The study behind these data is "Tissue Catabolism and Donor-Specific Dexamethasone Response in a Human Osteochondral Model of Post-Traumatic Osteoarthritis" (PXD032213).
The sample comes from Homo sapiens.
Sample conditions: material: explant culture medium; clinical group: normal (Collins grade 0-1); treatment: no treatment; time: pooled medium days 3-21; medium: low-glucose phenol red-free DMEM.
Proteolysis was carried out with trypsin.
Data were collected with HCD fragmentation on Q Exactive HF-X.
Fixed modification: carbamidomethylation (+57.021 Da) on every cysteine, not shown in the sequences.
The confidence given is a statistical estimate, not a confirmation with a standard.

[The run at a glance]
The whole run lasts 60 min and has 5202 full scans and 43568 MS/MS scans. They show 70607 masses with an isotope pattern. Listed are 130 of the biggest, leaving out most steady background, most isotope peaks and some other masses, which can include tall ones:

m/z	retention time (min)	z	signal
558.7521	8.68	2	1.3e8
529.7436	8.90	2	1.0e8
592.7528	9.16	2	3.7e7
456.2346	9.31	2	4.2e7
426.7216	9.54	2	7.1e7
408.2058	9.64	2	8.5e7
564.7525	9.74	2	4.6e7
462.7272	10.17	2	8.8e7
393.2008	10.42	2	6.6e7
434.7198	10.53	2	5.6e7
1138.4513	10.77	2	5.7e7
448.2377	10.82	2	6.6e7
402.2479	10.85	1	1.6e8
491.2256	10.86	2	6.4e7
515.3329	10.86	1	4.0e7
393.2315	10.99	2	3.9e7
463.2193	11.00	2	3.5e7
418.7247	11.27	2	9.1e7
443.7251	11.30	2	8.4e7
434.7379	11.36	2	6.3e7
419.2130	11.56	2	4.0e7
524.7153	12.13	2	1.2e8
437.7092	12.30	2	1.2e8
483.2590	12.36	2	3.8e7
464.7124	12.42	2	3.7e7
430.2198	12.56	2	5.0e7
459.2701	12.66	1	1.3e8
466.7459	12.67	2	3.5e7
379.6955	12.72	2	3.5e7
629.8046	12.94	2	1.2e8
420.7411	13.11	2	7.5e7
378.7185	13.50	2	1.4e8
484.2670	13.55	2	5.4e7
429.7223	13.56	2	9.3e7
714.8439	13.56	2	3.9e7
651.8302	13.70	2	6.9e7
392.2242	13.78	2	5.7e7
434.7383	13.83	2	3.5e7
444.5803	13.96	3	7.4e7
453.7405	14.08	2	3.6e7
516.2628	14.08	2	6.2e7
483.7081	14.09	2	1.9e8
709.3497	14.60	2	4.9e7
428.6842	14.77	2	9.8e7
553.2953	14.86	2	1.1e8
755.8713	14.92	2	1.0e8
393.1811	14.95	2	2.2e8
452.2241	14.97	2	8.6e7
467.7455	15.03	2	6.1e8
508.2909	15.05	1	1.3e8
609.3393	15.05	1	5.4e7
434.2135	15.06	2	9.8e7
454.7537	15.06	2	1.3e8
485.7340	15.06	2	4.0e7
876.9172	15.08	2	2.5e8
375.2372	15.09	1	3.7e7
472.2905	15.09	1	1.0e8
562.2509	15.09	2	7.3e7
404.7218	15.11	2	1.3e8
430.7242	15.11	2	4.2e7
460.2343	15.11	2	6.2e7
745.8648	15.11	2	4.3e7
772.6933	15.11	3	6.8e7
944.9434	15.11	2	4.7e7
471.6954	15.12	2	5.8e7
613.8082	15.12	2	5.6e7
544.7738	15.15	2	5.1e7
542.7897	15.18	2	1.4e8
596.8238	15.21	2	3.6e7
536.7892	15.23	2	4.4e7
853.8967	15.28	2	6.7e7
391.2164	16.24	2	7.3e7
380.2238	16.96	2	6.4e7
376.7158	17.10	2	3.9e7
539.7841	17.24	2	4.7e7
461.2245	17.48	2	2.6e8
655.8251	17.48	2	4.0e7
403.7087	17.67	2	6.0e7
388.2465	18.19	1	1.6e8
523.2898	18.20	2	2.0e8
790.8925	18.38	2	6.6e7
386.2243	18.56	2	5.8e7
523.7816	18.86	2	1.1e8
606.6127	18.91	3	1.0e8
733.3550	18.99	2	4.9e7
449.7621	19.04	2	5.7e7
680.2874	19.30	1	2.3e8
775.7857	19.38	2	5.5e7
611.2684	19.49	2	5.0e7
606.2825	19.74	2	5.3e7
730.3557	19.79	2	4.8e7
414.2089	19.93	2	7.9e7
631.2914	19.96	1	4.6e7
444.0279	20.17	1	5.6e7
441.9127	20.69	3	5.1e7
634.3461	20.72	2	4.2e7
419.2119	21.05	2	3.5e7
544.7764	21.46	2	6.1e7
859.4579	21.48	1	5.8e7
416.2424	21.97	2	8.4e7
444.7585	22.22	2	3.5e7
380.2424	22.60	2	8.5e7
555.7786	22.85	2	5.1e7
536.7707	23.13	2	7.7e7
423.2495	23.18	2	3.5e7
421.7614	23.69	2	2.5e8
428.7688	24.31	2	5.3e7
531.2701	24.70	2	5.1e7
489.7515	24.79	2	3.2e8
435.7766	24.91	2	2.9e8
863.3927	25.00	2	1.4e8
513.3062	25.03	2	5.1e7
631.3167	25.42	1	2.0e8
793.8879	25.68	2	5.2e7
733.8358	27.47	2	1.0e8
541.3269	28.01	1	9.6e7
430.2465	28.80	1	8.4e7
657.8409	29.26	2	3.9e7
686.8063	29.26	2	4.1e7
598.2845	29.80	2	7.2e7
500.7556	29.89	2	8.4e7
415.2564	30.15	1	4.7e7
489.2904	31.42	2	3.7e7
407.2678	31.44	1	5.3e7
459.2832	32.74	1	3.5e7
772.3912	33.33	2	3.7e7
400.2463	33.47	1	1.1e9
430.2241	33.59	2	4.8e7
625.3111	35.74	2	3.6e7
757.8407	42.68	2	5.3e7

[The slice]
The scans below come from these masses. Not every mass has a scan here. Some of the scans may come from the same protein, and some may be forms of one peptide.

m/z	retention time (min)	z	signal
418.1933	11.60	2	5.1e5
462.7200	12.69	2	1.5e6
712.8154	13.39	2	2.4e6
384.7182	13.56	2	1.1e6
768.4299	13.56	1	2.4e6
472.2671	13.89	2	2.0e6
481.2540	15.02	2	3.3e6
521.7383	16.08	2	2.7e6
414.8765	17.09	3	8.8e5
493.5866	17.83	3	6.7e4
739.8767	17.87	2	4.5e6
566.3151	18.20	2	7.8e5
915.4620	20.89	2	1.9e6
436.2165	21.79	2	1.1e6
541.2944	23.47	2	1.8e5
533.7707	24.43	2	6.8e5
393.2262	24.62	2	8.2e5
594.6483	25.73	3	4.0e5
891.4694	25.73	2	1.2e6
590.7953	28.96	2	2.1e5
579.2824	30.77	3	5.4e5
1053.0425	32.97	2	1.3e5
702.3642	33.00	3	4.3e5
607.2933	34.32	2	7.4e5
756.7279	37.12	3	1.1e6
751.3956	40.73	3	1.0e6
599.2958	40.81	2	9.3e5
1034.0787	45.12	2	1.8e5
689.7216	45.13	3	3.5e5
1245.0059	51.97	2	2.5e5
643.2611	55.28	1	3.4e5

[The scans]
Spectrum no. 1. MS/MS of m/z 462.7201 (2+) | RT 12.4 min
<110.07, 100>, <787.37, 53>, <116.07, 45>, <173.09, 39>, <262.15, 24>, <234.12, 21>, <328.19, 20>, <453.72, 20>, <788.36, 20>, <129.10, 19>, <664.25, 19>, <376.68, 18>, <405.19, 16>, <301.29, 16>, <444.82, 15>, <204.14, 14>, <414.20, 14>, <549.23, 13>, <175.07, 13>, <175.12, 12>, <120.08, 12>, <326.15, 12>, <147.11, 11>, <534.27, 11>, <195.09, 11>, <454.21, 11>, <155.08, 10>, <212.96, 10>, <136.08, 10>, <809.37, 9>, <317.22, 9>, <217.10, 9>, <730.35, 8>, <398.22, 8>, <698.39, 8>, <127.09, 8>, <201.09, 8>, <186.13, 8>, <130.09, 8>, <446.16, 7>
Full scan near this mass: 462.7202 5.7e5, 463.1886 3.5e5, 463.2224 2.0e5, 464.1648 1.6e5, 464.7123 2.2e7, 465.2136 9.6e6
Matched peaks: y1 = 116.07 | y2 = 173.09 | y7 = 730.35 | y8 = 787.37 | b2 = 195.09 | b6^2+ = 326.15 | b7^2+ = 376.68 | b8 = 809.37 | b8^2+ = 405.19 | y2-H2O = 155.08 | p-H2O^2+ = 453.72 | p-NH3^2+ = 454.21 | imm. H = 110.07 | y8 M+1 = 788.36
Putative peptide: HGNRGETGP (secure)
Protein: Collagen alpha-2(I) chain (COL1A2, P08123)

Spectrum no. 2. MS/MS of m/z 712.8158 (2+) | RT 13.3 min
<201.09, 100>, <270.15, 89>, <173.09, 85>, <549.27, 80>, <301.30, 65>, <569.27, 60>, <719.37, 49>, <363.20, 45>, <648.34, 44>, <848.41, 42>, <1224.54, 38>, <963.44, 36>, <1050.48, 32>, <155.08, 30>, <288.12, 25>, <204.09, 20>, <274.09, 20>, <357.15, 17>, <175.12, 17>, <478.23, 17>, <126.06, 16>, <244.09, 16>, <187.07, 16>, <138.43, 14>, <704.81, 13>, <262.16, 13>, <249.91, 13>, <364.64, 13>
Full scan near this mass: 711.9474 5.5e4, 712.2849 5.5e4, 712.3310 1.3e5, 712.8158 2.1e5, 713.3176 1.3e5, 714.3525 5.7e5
Matched peaks: y1 = 175.12 | y2 = 262.16 | y3 = 363.20 | y4 = 478.23 | y5 = 549.27 | y6 = 648.34 | y7 = 719.37 | y8 = 848.41 | y9 = 963.44 | y10 = 1050.48 | y11^2+ = 569.27 | y12 = 1224.54 | b2 = 201.09 | b3 = 288.12 | b4-H2O = 357.15 | a2 = 173.09 | internal-AD = 187.07
Putative peptide: AESSSDEAVADTSR (secure)
Protein: Laminin subunit alpha-4 (LAMA4, Q16363)

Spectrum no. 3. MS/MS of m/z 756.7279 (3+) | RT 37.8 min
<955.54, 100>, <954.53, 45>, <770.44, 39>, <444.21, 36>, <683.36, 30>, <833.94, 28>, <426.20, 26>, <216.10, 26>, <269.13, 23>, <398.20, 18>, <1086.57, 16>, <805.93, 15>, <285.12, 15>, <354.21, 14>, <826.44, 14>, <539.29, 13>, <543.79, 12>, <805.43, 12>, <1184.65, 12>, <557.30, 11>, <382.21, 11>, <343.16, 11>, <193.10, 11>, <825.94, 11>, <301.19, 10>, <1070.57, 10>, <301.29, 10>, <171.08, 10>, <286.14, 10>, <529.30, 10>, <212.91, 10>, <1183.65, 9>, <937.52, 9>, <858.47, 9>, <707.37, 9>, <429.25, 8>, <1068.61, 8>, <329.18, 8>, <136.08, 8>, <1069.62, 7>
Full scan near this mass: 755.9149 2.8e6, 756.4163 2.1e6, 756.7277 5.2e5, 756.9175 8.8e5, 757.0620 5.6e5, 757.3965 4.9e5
Matched peaks: y5 = 429.25 | y12 = 1086.57 | y12^2+ = 543.79 | y17^2+ = 707.37 | y19^2+ = 805.43 | y20^2+ = 833.94 | y24^3+ = 683.36 | y4-H2O = 354.21 | a2 = 193.10 | imm. Y = 136.08 | y19^2+ M+1 = 805.93
Putative peptide: GYPGNIGPVGAAGAP(ox)GPHGPVGPAGK (outside chance)
Protein: Collagen alpha-2(I) chain (COL1A2, P08123), if the peptide is right

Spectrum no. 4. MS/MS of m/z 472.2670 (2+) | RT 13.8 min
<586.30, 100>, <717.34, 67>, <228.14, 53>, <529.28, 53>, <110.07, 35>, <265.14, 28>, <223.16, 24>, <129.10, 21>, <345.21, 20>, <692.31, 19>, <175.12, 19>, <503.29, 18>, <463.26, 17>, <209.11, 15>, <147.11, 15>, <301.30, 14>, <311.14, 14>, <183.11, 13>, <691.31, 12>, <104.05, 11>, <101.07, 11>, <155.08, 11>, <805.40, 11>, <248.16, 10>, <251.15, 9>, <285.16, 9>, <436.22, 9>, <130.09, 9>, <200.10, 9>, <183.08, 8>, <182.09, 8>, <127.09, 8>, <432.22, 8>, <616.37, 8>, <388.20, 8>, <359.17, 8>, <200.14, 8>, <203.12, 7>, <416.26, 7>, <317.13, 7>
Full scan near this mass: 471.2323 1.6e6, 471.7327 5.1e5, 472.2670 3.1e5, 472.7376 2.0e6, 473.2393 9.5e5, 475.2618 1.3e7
Matched peaks: y1 = 147.11 | y2 = 248.16 | y3 = 345.21 | y4 = 416.26 | y5 = 503.29 | y6 = 616.37 | b2 = 200.10 | y1-H2O = 129.10 | y1-NH3 = 130.09 | b2-H2O = 182.09 | b2-NH3 = 183.08 | b3-NH3 = 311.14 | a1 = 101.07 | p-H2O^2+ = 463.26
Putative peptide: QAQLSAPTK (secure)
Protein: Collagen alpha-1(XI) chain (COL11A1, P12107)

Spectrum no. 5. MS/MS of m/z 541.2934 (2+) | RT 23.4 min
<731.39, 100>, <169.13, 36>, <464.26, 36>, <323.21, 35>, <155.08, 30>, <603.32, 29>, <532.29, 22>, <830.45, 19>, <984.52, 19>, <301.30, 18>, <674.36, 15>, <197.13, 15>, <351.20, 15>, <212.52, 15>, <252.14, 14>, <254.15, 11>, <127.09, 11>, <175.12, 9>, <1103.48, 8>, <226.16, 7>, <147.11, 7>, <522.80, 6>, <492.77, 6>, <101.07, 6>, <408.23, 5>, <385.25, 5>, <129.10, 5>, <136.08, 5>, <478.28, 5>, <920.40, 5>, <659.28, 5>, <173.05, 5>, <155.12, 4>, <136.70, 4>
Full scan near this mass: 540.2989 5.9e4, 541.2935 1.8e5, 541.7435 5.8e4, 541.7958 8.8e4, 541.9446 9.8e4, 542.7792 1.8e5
Matched peaks: y1 = 175.12 | y6 = 532.29 | y7 = 603.32 | y8 = 674.36 | y9 = 731.39 | y10 = 830.45 | y11^2+ = 464.26 | y12 = 984.52 | y12^2+ = 492.77 | b2 = 155.08 | b3 = 252.14 | b4 = 351.20 | b5 = 408.23 | a2 = 127.09 | a4 = 323.21 | internal-PV-CO = 169.13 | internal-PV = 197.13 | internal-GPV = 254.15
Putative peptide: PGPVGAAGATGAR (secure)
Protein: Collagen alpha-2(I) chain (COL1A2, P08123)

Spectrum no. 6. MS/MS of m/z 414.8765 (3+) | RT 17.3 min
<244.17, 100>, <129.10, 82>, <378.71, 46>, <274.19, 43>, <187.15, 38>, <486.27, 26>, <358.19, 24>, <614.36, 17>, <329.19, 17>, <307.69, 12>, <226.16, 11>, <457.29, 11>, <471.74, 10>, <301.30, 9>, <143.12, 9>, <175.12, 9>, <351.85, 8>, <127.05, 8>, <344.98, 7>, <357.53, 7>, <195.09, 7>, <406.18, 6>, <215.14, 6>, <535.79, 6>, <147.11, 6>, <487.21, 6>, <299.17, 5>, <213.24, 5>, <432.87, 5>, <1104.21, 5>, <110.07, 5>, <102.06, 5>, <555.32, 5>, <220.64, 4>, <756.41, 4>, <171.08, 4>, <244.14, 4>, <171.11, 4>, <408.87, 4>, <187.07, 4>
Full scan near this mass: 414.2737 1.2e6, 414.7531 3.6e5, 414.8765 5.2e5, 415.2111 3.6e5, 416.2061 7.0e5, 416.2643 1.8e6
Matched peaks: y1 = 175.12 | y3 = 329.19 | y4 = 457.29 | y7 = 756.41 | y7^2+ = 378.71 | y9^2+ = 471.74 | y10^2+ = 535.79 | y10^3+ = 357.53 | b5 = 487.21 | y4-NH3^2+ = 220.64 | b4-NH3^2+ = 171.08 | p-H2O^3+ = 408.87 | imm. E = 102.06
Putative peptide: GDKGEP(ox)GEKGPR (favoured)
Protein: Collagen alpha-2(I) chain (COL1A2, P08123), if the peptide is right

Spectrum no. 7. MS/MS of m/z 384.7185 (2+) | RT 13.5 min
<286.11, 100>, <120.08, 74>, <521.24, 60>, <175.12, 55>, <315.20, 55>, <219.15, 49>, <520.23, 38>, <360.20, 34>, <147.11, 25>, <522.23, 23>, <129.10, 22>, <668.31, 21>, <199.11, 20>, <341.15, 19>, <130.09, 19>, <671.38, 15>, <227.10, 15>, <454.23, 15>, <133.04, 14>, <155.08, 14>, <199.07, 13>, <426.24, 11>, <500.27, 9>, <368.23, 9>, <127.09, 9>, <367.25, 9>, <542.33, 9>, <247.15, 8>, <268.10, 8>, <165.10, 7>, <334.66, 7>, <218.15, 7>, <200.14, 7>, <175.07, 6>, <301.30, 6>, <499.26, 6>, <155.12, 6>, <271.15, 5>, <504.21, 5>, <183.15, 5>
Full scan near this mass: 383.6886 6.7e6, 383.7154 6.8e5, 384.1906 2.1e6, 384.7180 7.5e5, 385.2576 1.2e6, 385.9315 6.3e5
Matched peaks: y1 = 147.11 | y2 = 218.15 | y3 = 315.20 | y5 = 542.33 | y6 = 671.38 | b2 = 227.10 | b3 = 341.15 | b4 = 454.23 | y1-H2O = 129.10 | y1-NH3 = 130.09 | y2-H2O = 200.14 | a2 = 199.11 | a4 = 426.24
Putative peptide: PENIPAK (secure)
Protein: Collagen alpha-2(I) chain (COL1A2, P08123)

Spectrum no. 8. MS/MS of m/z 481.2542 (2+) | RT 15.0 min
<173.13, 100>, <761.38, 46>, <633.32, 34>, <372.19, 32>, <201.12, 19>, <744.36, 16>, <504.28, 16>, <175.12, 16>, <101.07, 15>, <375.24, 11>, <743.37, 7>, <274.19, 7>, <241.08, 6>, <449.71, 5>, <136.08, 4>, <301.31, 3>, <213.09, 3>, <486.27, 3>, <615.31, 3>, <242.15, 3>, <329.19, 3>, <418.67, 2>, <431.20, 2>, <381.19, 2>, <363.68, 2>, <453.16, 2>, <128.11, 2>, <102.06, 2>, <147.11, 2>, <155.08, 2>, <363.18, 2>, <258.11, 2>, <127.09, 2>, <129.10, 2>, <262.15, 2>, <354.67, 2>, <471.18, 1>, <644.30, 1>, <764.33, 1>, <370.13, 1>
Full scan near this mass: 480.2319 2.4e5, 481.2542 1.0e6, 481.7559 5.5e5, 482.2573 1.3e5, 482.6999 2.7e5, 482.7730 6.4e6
Matched peaks: y1 = 175.12 | y2 = 274.19 | y3 = 375.24 | y4 = 504.28 | y5 = 633.32 | y6 = 761.38 | y6^2+ = 381.19 | b2 = 201.12 | b3 = 329.19 | y4-H2O = 486.27 | y5-H2O = 615.31 | y6-H2O = 743.37 | y6-NH3 = 744.36 | y6-H2O^2+ = 372.19 | a2 = 173.13 | internal-LQ = 242.15 | internal-QE = 258.11 | imm. Q = 101.07 | imm. E = 102.06
Putative peptide: SLQEETVR (secure)
Protein: Collagen alpha-2(I) chain (COL1A2, P08123)

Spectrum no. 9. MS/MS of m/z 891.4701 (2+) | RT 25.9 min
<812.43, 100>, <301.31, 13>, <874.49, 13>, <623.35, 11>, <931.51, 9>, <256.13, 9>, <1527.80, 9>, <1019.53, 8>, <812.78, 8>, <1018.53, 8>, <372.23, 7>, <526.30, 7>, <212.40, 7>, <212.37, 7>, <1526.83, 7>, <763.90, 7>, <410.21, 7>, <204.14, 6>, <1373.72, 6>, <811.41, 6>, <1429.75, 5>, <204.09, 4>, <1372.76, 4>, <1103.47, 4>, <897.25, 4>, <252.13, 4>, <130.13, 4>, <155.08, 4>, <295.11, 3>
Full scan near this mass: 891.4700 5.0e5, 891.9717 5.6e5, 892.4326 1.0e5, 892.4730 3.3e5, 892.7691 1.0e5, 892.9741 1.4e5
Matched peaks: y2 = 204.14 | y4 = 372.23 | y6 = 526.30 | y7 = 623.35 | y10 = 874.49 | y11 = 931.51 | y12 = 1018.53 | y16 = 1372.76 | y17 = 1429.75 | y18 = 1526.83 | y18^2+ = 763.90 | y19^2+ = 812.43 | b3 = 256.13 | b5 = 410.21 | internal-GP = 155.08 | internal-GPP = 252.13 | y12 M+1 = 1019.53
Putative peptide: TGPPGPSGISGPPGPPGPAGK (secure)
Protein: Collagen alpha-2(I) chain (COL1A2, P08123)

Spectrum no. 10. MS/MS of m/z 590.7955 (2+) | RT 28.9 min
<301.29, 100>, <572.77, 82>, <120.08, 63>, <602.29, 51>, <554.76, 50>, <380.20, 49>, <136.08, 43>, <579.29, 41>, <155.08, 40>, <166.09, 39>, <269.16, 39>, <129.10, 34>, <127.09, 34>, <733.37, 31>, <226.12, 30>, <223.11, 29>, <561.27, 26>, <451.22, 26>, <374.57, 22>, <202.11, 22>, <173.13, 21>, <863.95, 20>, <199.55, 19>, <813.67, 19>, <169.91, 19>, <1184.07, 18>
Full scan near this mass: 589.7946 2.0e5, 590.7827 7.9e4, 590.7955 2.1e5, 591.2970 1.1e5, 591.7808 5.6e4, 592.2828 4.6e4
Matched peaks: y1 = 166.09 | y2 = 223.11 | y6 = 602.29 | b2 = 155.08 | b5 = 380.20 | b8 = 579.29 | b10 = 733.37 | b8-H2O = 561.27 | a2 = 127.09 | internal-PQ = 226.12 | imm. F = 120.08
Putative peptide: GPPGAAGAPGPQGF (secure)
Protein: Collagen alpha-2(I) chain (COL1A2, P08123)

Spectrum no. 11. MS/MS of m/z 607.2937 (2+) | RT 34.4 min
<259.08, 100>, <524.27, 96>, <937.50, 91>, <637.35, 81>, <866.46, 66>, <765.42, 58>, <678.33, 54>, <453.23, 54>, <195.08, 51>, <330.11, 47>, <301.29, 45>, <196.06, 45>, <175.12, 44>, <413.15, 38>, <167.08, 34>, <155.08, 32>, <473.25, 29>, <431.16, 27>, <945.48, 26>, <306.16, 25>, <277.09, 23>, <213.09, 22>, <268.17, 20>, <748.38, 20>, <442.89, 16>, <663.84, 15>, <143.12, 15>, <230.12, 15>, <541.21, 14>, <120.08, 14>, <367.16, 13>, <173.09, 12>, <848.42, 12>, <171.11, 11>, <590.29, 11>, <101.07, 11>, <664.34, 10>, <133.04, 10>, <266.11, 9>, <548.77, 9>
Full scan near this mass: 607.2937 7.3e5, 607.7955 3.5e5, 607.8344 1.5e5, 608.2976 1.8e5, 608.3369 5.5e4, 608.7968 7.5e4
Matched peaks: y1 = 175.12 | y2 = 306.16 | y3 = 453.23 | y4 = 524.27 | y5 = 637.35 | y6 = 765.42 | y7 = 866.46 | y8 = 937.50 | b2 = 277.09 | y6-NH3 = 748.38 | b2-CH4SO = 213.09 | b2-H2O = 259.08 | b3-H2O = 330.11 | b4-H2O = 431.16 | internal-AT-H2O = 155.08 | internal-AT = 173.09 | internal-TQ = 230.12 | imm. Q = 101.07 | imm. F = 120.08
Putative peptide: EM(ox)ATQLAFMR (secure)
Protein: Collagen alpha-2(I) chain (COL1A2, P08123)

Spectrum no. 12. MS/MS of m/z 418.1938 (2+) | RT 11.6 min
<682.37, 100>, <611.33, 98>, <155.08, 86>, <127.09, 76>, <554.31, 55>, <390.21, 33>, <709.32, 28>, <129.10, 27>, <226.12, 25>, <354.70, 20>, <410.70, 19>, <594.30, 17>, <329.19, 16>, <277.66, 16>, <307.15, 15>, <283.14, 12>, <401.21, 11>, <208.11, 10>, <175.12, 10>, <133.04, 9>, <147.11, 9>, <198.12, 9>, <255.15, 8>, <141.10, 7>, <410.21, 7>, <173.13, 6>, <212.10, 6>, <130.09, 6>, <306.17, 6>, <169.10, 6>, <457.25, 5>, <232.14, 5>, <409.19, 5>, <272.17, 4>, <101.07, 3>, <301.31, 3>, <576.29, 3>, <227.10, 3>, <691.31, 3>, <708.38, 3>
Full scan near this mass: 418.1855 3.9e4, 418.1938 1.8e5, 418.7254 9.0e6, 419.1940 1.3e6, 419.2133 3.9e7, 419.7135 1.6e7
Matched peaks: y1 = 175.12 | y2 = 232.14 | b3 = 329.19 | a1 = 101.07 | p-H2O^2+ = 409.19 | imm. C(cam) = 133.04
Putative peptide: QSLCDGR (probable)
Protein: Laminin subunit alpha-4 (LAMA4, Q16363)
Probable second peptide in the scan: GPAGPQGPR (2+, m/z 418.72): b2 = 155.08 | b3 = 226.12 | y2 = 272.17 | b4 = 283.14 | y4 = 457.25 | y5 = 554.31 | y6 = 611.33 | y7 = 682.37

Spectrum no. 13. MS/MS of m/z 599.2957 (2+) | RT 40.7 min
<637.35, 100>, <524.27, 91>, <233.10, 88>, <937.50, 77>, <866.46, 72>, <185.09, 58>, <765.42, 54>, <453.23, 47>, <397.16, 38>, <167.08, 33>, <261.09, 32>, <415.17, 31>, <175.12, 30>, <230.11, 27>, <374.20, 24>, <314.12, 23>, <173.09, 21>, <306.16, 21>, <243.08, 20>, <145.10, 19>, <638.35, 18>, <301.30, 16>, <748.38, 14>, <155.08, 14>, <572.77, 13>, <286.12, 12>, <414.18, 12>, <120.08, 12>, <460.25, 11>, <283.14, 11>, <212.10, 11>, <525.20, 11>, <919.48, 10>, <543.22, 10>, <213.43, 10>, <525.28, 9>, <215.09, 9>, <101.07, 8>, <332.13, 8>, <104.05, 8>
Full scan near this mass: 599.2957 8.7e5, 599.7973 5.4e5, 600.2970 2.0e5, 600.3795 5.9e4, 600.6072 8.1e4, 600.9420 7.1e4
Against scan 11, this peptide measures about 16.00 Da lighter. Shared peaks include that scan's y1, y2, y3, y4, y5, y6, y7 and y8. Shifted by that mass: that scan's b2 to 261.09.
Matched peaks: y1 = 175.12 | y2 = 306.16 | y3 = 453.23 | y4 = 524.27 | y5 = 637.35 | y6 = 765.42 | y7 = 866.46 | y8 = 937.50 | b2 = 261.09 | b3 = 332.13 | y8-H2O = 919.48 | y8-H2O^2+ = 460.25 | b2-H2O = 243.08 | b3-H2O = 314.12 | b4-H2O = 415.17 | b5-H2O = 543.22 | a2 = 233.10 | internal-AT-CO = 145.10 | internal-AT-H2O = 155.08 | internal-AT = 173.09 | internal-TQ-H2O = 212.10 | internal-TQ = 230.11 | imm. Q = 101.07 | imm. M = 104.05 | imm. F = 120.08 | y4 M+1 = 525.28 | y5 M+1 = 638.35
Putative peptide: EMATQLAFMR (secure)
Protein: Collagen alpha-2(I) chain (COL1A2, P08123)

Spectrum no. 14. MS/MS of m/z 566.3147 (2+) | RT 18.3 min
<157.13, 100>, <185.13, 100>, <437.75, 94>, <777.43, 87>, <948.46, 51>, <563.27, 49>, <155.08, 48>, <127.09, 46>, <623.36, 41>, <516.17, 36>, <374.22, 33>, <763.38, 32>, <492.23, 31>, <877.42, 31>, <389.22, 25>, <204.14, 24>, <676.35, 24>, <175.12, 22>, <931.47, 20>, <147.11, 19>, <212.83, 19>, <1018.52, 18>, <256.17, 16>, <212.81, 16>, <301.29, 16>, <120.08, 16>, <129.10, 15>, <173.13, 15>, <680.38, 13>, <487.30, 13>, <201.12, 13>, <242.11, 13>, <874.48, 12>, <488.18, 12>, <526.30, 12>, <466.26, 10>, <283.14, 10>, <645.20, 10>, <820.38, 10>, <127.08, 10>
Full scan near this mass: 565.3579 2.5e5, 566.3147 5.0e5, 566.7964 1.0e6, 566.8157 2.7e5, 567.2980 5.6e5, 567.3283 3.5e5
Compared with scan 9, the neutral mass is about 650.31 Da lighter. The peaks in common include scan 9's y2, y6, y7 and y10.
Matched peaks: y1 = 147.11 | y2 = 204.14 | y6 = 526.30 | y7 = 623.36 | y8 = 680.38 | y9 = 777.43 | y9^2+ = 389.22 | y10 = 874.48 | y10^2+ = 437.75 | y11^2+ = 466.26 | b2 = 201.12 | y1-H2O = 129.10 | a2 = 173.13 | internal-SGP = 242.11 | internal-GPAG = 283.14
Putative peptide: ISGPPGPPGPAGK (secure)
Protein: Collagen alpha-2(I) chain (COL1A2, P08123)

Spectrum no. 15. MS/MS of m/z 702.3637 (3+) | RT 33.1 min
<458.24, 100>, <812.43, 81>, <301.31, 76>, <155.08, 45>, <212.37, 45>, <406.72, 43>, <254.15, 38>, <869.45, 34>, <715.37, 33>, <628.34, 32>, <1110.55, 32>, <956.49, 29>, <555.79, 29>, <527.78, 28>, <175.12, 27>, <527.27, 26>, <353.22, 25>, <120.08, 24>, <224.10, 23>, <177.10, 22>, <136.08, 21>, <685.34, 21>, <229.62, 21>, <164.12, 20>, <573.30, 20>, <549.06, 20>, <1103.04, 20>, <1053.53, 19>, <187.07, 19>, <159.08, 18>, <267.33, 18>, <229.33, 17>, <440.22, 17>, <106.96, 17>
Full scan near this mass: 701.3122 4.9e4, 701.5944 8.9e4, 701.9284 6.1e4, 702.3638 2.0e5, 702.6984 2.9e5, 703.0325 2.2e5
Matched peaks: y1 = 175.12 | y4 = 458.24 | y4^2+ = 229.62 | y6 = 628.34 | y7 = 715.37 | y8 = 812.43 | y8^2+ = 406.72 | y9 = 869.45 | y10 = 956.49 | y11 = 1053.53 | y11^2+ = 527.27 | y12 = 1110.55 | y12^2+ = 555.79 | b2 = 187.07 | b5 = 440.22 | a2 = 159.08 | internal-PG = 155.08 | internal-PGV = 254.15 | internal-PGVV = 353.22 | y11^2+ M+1 = 527.78
Putative peptide: GEPGVVGAVGTAGPSGPSGLPGER (probable)
Protein: Collagen alpha-2(I) chain (COL1A2, P08123)

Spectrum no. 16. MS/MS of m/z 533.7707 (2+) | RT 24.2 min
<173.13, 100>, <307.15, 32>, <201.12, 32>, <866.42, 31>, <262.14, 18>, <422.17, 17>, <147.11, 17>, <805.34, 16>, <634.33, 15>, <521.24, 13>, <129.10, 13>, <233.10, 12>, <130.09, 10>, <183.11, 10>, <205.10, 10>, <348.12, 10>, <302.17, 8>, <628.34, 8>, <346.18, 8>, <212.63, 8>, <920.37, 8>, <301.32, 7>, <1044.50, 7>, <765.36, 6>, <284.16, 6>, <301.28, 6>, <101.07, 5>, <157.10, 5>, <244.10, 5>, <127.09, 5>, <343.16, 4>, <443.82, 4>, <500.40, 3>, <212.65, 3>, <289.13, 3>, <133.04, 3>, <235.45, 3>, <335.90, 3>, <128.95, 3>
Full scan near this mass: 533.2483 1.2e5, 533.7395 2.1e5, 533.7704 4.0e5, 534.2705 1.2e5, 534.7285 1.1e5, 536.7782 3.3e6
Matched peaks: y1 = 147.11 | y2 = 307.15 | y3 = 422.17 | y4 = 521.24 | y5 = 634.33 | y6 = 765.36 | y7 = 866.42 | b2 = 201.12 | b3 = 302.17 | y1-H2O = 129.10 | y1-NH3 = 130.09 | y2-H2O = 289.13 | b2-H2O = 183.11 | b3-H2O = 284.16 | a2 = 173.13 | internal-TM-CO = 205.10 | internal-TM = 233.10 | internal-TMI = 346.18 | imm. C(cam) = 133.04
Putative peptide: TVTMIVDCK (secure)
Protein: Collagen alpha-1(XI) chain (COL11A1, P12107)

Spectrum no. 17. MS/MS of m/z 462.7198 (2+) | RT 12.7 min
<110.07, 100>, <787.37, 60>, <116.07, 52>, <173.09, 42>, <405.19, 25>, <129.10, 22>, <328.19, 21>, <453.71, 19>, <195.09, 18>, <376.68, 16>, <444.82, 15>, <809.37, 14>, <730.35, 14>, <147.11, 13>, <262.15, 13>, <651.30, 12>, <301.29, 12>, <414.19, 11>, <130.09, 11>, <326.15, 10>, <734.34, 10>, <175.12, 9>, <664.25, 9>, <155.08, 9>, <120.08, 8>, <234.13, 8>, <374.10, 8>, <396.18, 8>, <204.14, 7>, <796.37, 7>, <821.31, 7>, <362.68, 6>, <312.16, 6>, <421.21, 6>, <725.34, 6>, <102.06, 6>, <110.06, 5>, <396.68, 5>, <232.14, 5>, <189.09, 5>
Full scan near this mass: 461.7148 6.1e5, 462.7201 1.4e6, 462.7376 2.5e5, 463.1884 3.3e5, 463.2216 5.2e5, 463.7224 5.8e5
Same precursor as scan 1 and at about the same time. The peaks in common include scan 1's b6^2+, b7^2+, b8, b8^2+, y1, y2, y7 and y8.
Matched peaks: y1 = 116.07 | y2 = 173.09 | y7 = 730.35 | y8 = 787.37 | b2 = 195.09 | b6 = 651.30 | b6^2+ = 326.15 | b7^2+ = 376.68 | b8 = 809.37 | b8^2+ = 405.19 | y2-H2O = 155.08 | b7-H2O = 734.34 | b8-H2O^2+ = 396.18 | b8-NH3^2+ = 396.68 | p-H2O^2+ = 453.71 | imm. E = 102.06 | imm. H = 110.07
Putative peptide: HGNRGETGP (secure)
Protein: Collagen alpha-2(I) chain (COL1A2, P08123)

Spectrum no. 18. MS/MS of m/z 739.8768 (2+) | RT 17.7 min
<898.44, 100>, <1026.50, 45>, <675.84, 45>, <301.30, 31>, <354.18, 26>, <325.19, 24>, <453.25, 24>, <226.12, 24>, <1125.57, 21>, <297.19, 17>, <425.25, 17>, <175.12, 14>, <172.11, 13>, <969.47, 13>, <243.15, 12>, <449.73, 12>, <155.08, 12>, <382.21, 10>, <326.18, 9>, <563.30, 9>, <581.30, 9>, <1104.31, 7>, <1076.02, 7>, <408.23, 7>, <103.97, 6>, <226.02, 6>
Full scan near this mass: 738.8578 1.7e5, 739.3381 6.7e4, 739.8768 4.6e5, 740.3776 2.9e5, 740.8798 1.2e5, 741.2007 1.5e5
Matched peaks: y1 = 175.12 | y10 = 898.44 | y10^2+ = 449.73 | y12 = 1026.50 | y13 = 1125.57 | y16^2+ = 675.84 | b3 = 226.12 | b5 = 354.18 | b6 = 453.25 | b8 = 581.30 | a5 = 326.18 | a6 = 425.25 | internal-PG = 155.08 | internal-PGAV = 325.19 | internal-PGAVG = 382.21
Putative peptide: GAPGAVGAPGPAGATGDR (probable)
Protein: Collagen alpha-2(I) chain (COL1A2, P08123)

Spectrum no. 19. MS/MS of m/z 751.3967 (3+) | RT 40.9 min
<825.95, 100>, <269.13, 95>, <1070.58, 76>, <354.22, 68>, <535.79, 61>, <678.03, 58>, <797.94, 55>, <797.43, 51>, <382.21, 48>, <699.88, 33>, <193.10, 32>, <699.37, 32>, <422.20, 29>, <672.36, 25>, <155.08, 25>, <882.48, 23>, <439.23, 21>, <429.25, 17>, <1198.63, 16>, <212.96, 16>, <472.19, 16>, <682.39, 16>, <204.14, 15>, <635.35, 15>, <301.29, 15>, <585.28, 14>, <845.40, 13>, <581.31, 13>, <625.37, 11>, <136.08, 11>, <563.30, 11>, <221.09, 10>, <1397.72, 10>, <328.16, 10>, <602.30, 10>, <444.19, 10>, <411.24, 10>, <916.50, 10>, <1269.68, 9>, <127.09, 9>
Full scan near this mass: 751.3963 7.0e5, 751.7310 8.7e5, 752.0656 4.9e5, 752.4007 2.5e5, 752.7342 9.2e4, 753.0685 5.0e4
Matched peaks: y2 = 204.14 | y5 = 429.25 | y7 = 625.37 | y8 = 682.39 | y10 = 916.50 | y12 = 1070.58 | y12^2+ = 535.79 | y15 = 1269.68 | y15^2+ = 635.35 | y17 = 1397.72 | y17^2+ = 699.37 | y19^2+ = 797.43 | y20^2+ = 825.95 | y21^2+ = 882.48 | y24^3+ = 678.03 | b2 = 221.09 | b6 = 602.30 | y4-H2O = 354.22 | b5-NH3 = 472.19 | a2 = 193.10 | internal-PG-CO = 127.09 | internal-PG = 155.08 | internal-PGN = 269.13 | internal-PGNI = 382.21 | internal-PGNIG = 439.23 | imm. Y = 136.08 | y17^2+ M+1 = 699.88 | y19^2+ M+1 = 797.94
Putative peptide: GYPGNIGPVGAAGAPGPHGPVGPAGK (secure)
Protein: Collagen alpha-2(I) chain (COL1A2, P08123)

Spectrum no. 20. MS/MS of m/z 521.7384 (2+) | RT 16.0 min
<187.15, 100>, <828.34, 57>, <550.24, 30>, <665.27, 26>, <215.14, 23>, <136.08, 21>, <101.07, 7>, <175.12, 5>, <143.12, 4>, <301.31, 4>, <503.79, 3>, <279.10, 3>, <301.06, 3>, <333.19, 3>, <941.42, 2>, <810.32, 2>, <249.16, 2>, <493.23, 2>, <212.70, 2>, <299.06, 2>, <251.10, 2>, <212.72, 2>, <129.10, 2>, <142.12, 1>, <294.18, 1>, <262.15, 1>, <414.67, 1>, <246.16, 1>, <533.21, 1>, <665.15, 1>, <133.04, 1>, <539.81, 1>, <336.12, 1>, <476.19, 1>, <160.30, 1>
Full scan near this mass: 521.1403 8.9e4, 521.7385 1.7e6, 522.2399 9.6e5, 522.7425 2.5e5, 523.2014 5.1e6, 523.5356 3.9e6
Matched peaks: y1 = 175.12 | y2 = 262.15 | y3 = 333.19 | y6 = 665.27 | y7 = 828.34 | y7^2+ = 414.67 | y8 = 941.42 | b2 = 215.14 | b4 = 493.23 | y4-NH3 = 476.19 | y5-NH3 = 533.21 | y7-H2O = 810.32 | a2 = 187.15 | internal-YD-CO = 251.10 | internal-YD = 279.10 | internal-YDG = 336.12 | imm. C(cam) = 133.04 | imm. Y = 136.08
Putative peptide: TLYDGCASR (secure)
Protein: Collagen alpha-1(XI) chain (COL11A1, P12107)

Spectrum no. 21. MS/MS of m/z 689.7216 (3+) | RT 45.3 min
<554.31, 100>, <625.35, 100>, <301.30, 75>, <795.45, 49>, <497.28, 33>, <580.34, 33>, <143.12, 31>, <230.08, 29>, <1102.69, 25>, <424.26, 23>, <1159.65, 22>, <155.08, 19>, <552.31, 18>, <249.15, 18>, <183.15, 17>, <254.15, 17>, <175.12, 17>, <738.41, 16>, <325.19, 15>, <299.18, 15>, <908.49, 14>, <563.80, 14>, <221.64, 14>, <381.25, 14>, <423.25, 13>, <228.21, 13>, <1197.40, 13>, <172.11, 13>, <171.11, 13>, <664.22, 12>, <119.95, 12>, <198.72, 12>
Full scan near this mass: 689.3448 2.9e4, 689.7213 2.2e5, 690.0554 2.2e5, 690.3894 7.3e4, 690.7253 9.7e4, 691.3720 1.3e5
Matched peaks: y1 = 175.12 | y5 = 497.28 | y5^2+ = 249.15 | y6 = 554.31 | y7 = 625.35 | y9 = 795.45 | y13^2+ = 580.34 | b2 = 171.11 | b4 = 325.19 | b5 = 424.26 | b7 = 552.31 | b11 = 908.49 | a2 = 143.12 | internal-PG = 155.08 | internal-PGV = 254.15 | internal-VAGA = 299.18 | internal-PLGI = 381.25
Putative peptide: GLPGVAGAVGEPGPLGIAGPPGAR (secure)
Protein: Collagen alpha-2(I) chain (COL1A2, P08123)

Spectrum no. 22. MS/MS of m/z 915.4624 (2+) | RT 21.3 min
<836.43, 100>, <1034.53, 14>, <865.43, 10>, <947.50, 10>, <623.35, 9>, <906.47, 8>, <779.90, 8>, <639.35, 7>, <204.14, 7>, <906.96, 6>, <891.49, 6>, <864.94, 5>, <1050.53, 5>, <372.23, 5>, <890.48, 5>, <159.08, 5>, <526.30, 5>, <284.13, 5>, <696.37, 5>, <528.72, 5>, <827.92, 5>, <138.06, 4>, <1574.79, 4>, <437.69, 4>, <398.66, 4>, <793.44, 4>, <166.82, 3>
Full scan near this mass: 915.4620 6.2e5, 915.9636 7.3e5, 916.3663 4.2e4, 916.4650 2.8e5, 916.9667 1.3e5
Matched peaks: y2 = 204.14 | y4 = 372.23 | y7 = 639.35 | y8 = 696.37 | y9 = 793.44 | y10 = 890.48 | y11 = 947.50 | y12 = 1034.53 | y18^2+ = 779.90 | y19^2+ = 836.43 | y20^2+ = 864.94 | b2 = 159.08 | y19-NH3^2+ = 827.92 | p-H2O^2+ = 906.47 | p-NH3^2+ = 906.96 | internal-GP(ox)P(ox) = 284.13 | y20^2+ M+1 = 865.43 | y10 M+1 = 891.49
Putative peptide: TGP(ox)P(ox)GPSGISGPPGPP(ox)GPAGK (outside chance); TGPP(ox)GP(ox)SGISGPPGPP(ox)GPAGK (outside chance); TGP(ox)P(ox)GPSGISGPP(ox)GPPGPAGK (outside chance); TGPP(ox)GP(ox)SGISGPP(ox)GPPGPAGK (outside chance)
Protein: Collagen alpha-2(I) chain (COL1A2, P08123), if the peptide is right

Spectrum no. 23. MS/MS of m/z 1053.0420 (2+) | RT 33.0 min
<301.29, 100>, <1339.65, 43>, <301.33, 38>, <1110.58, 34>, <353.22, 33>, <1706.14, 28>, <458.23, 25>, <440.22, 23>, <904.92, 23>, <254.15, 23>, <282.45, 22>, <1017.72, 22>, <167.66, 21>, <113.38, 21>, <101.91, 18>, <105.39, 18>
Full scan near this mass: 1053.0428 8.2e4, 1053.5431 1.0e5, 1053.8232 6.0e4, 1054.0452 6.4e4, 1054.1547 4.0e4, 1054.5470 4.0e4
Matched peaks: y4 = 458.23 | y12 = 1110.58 | y15 = 1339.65 | b5 = 440.22 | internal-PGV = 254.15 | internal-PGVV = 353.22
Putative peptide: GEPGVVGAVGTAGPSGPSGLPGER (uncertain)
Protein: Collagen alpha-2(I) chain (COL1A2, P08123), if the peptide is right

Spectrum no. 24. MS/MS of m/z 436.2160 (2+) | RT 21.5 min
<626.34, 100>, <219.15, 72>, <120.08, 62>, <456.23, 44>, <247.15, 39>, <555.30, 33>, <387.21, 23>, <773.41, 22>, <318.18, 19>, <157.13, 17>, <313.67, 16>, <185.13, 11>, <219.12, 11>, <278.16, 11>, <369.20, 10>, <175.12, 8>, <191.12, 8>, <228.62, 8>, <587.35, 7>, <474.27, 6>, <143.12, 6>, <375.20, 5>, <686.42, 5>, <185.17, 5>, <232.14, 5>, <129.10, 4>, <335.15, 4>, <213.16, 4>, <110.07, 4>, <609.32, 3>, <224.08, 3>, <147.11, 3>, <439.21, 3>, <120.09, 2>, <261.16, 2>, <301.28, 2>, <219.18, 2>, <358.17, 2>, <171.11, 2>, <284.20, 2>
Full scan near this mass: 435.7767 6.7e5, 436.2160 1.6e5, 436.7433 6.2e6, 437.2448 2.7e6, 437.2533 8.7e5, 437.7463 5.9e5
Matched peaks: no assignments
Putative peptide: unassigned

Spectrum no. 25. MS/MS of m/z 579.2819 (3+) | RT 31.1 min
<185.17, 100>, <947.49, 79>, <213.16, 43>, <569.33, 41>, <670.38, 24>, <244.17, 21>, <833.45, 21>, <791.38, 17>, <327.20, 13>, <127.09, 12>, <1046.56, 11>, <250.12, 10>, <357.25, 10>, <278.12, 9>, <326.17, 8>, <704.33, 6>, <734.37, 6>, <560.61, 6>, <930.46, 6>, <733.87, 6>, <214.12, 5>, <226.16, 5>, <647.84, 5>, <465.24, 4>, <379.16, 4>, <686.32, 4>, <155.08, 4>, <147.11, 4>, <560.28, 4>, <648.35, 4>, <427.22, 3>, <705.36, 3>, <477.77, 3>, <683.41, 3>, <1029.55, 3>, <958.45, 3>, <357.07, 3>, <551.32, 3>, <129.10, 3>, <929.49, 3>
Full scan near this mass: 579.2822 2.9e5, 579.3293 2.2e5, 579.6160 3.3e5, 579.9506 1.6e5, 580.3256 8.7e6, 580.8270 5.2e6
Matched peaks: y13^2+ = 647.84 | y14^2+ = 705.36 | y15^2+ = 733.87 | y16^2+ = 791.38 | y17^3+ = 560.28 | b2 = 155.08 | b15^2+ = 704.33 | a2 = 127.09 | y17^3+ M+1 = 560.61 | y13^2+ M+1 = 648.35 | y15^2+ M+1 = 734.37
Putative peptide: GPN(deam)GDAGRPGEPGLMGPR (favoured)
Protein: Collagen alpha-2(I) chain (COL1A2, P08123), if the peptide is right

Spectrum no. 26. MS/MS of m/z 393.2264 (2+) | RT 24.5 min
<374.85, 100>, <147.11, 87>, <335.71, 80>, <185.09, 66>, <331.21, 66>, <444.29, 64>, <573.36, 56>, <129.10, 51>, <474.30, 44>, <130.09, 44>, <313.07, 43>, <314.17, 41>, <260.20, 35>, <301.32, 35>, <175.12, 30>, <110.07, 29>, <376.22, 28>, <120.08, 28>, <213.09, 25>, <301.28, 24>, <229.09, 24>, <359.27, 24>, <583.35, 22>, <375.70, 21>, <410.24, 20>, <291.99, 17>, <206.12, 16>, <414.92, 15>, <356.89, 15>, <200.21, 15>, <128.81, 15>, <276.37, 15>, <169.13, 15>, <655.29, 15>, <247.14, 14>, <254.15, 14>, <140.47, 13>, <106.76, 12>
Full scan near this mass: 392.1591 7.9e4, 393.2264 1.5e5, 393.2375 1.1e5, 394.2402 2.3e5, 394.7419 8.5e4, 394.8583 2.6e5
Matched peaks: y1 = 147.11 | y2 = 260.20 | y3 = 359.27 | y4 = 474.30 | y5 = 573.36 | y6^2+ = 335.71 | b2 = 213.09 | y1-H2O = 129.10 | y1-NH3 = 130.09 | a2 = 185.09 | internal-VDV = 314.17
Putative peptide: DPVDVLK (secure)
Protein: Collagen alpha-3(V) chain (COL5A3, P25940)

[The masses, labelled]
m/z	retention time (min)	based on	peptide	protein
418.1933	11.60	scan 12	QSLCDGR	LAMA4
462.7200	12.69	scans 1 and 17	HGNRGETGP	COL1A2
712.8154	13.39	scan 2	AESSSDEAVADTSR	LAMA4
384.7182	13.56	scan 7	PENIPAK	COL1A2
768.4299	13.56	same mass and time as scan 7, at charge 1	PENIPAK	COL1A2
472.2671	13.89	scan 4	QAQLSAPTK	COL11A1
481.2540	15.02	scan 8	SLQEETVR	COL1A2
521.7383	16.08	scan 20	TLYDGCASR	COL11A1
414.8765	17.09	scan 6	GDKGEP(ox)GEKGPR (uncertain)	COL1A2, if the peptide is right
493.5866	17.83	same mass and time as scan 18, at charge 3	GAPGAVGAPGPAGATGDR	COL1A2
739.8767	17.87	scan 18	GAPGAVGAPGPAGATGDR	COL1A2
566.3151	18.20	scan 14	ISGPPGPPGPAGK	COL1A2
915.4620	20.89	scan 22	TGP(ox)P(ox)GPSGISGPPGPP(ox)GPAGK (only a guess)	COL1A2, if the peptide is right
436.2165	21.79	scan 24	unknown	-
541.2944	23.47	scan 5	PGPVGAAGATGAR	COL1A2
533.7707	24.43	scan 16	TVTMIVDCK	COL11A1
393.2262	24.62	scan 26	DPVDVLK	COL5A3
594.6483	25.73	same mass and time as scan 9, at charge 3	TGPPGPSGISGPPGPPGPAGK	COL1A2
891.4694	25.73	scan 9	TGPPGPSGISGPPGPPGPAGK	COL1A2
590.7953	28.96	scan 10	GPPGAAGAPGPQGF	COL1A2
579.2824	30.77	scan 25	GPN(deam)GDAGRPGEPGLMGPR (uncertain)	COL1A2, if the peptide is right
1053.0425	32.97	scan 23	GEPGVVGAVGTAGPSGPSGLPGER (uncertain)	COL1A2, if the peptide is right
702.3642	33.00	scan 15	GEPGVVGAVGTAGPSGPSGLPGER	COL1A2
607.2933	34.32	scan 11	EM(ox)ATQLAFMR	COL1A2
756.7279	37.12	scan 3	GYPGNIGPVGAAGAP(ox)GPHGPVGPAGK (only a guess)	COL1A2, if the peptide is right
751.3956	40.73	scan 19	GYPGNIGPVGAAGAPGPHGPVGPAGK	COL1A2
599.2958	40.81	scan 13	EMATQLAFMR	COL1A2
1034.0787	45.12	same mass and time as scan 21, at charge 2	GLPGVAGAVGEPGPLGIAGPPGAR	COL1A2
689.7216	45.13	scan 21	GLPGVAGAVGEPGPLGIAGPPGAR	COL1A2
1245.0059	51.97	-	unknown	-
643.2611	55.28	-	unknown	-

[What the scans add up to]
- Scans 1, 5, 7, 8, 9, 10, 11, 13, 14, 15, 17, 18, 19 and 21: 12 peptides of Collagen alpha-2(I) chain (COL1A2, P08123). These scans cover residues 24-31, 100-113, 330-342, 622-645, 676-693, 795-815, 883-906, 949-983, 1208-1214 and 1249-1258 of its 1366 residues. Scans 3, 6, 22, 23 and 25 may belong here too.
- Scans 2 and 12: 2 peptides of Laminin subunit alpha-4 (LAMA4, Q16363). These scans cover residues 683-696 and 1724-1730 of its 1823 residues.
- Scans 4, 16 and 20: 3 peptides of Collagen alpha-1(XI) chain (COL11A1, P12107). These scans cover residues 79-87, 175-183 and 1752-1760 of its 1806 residues.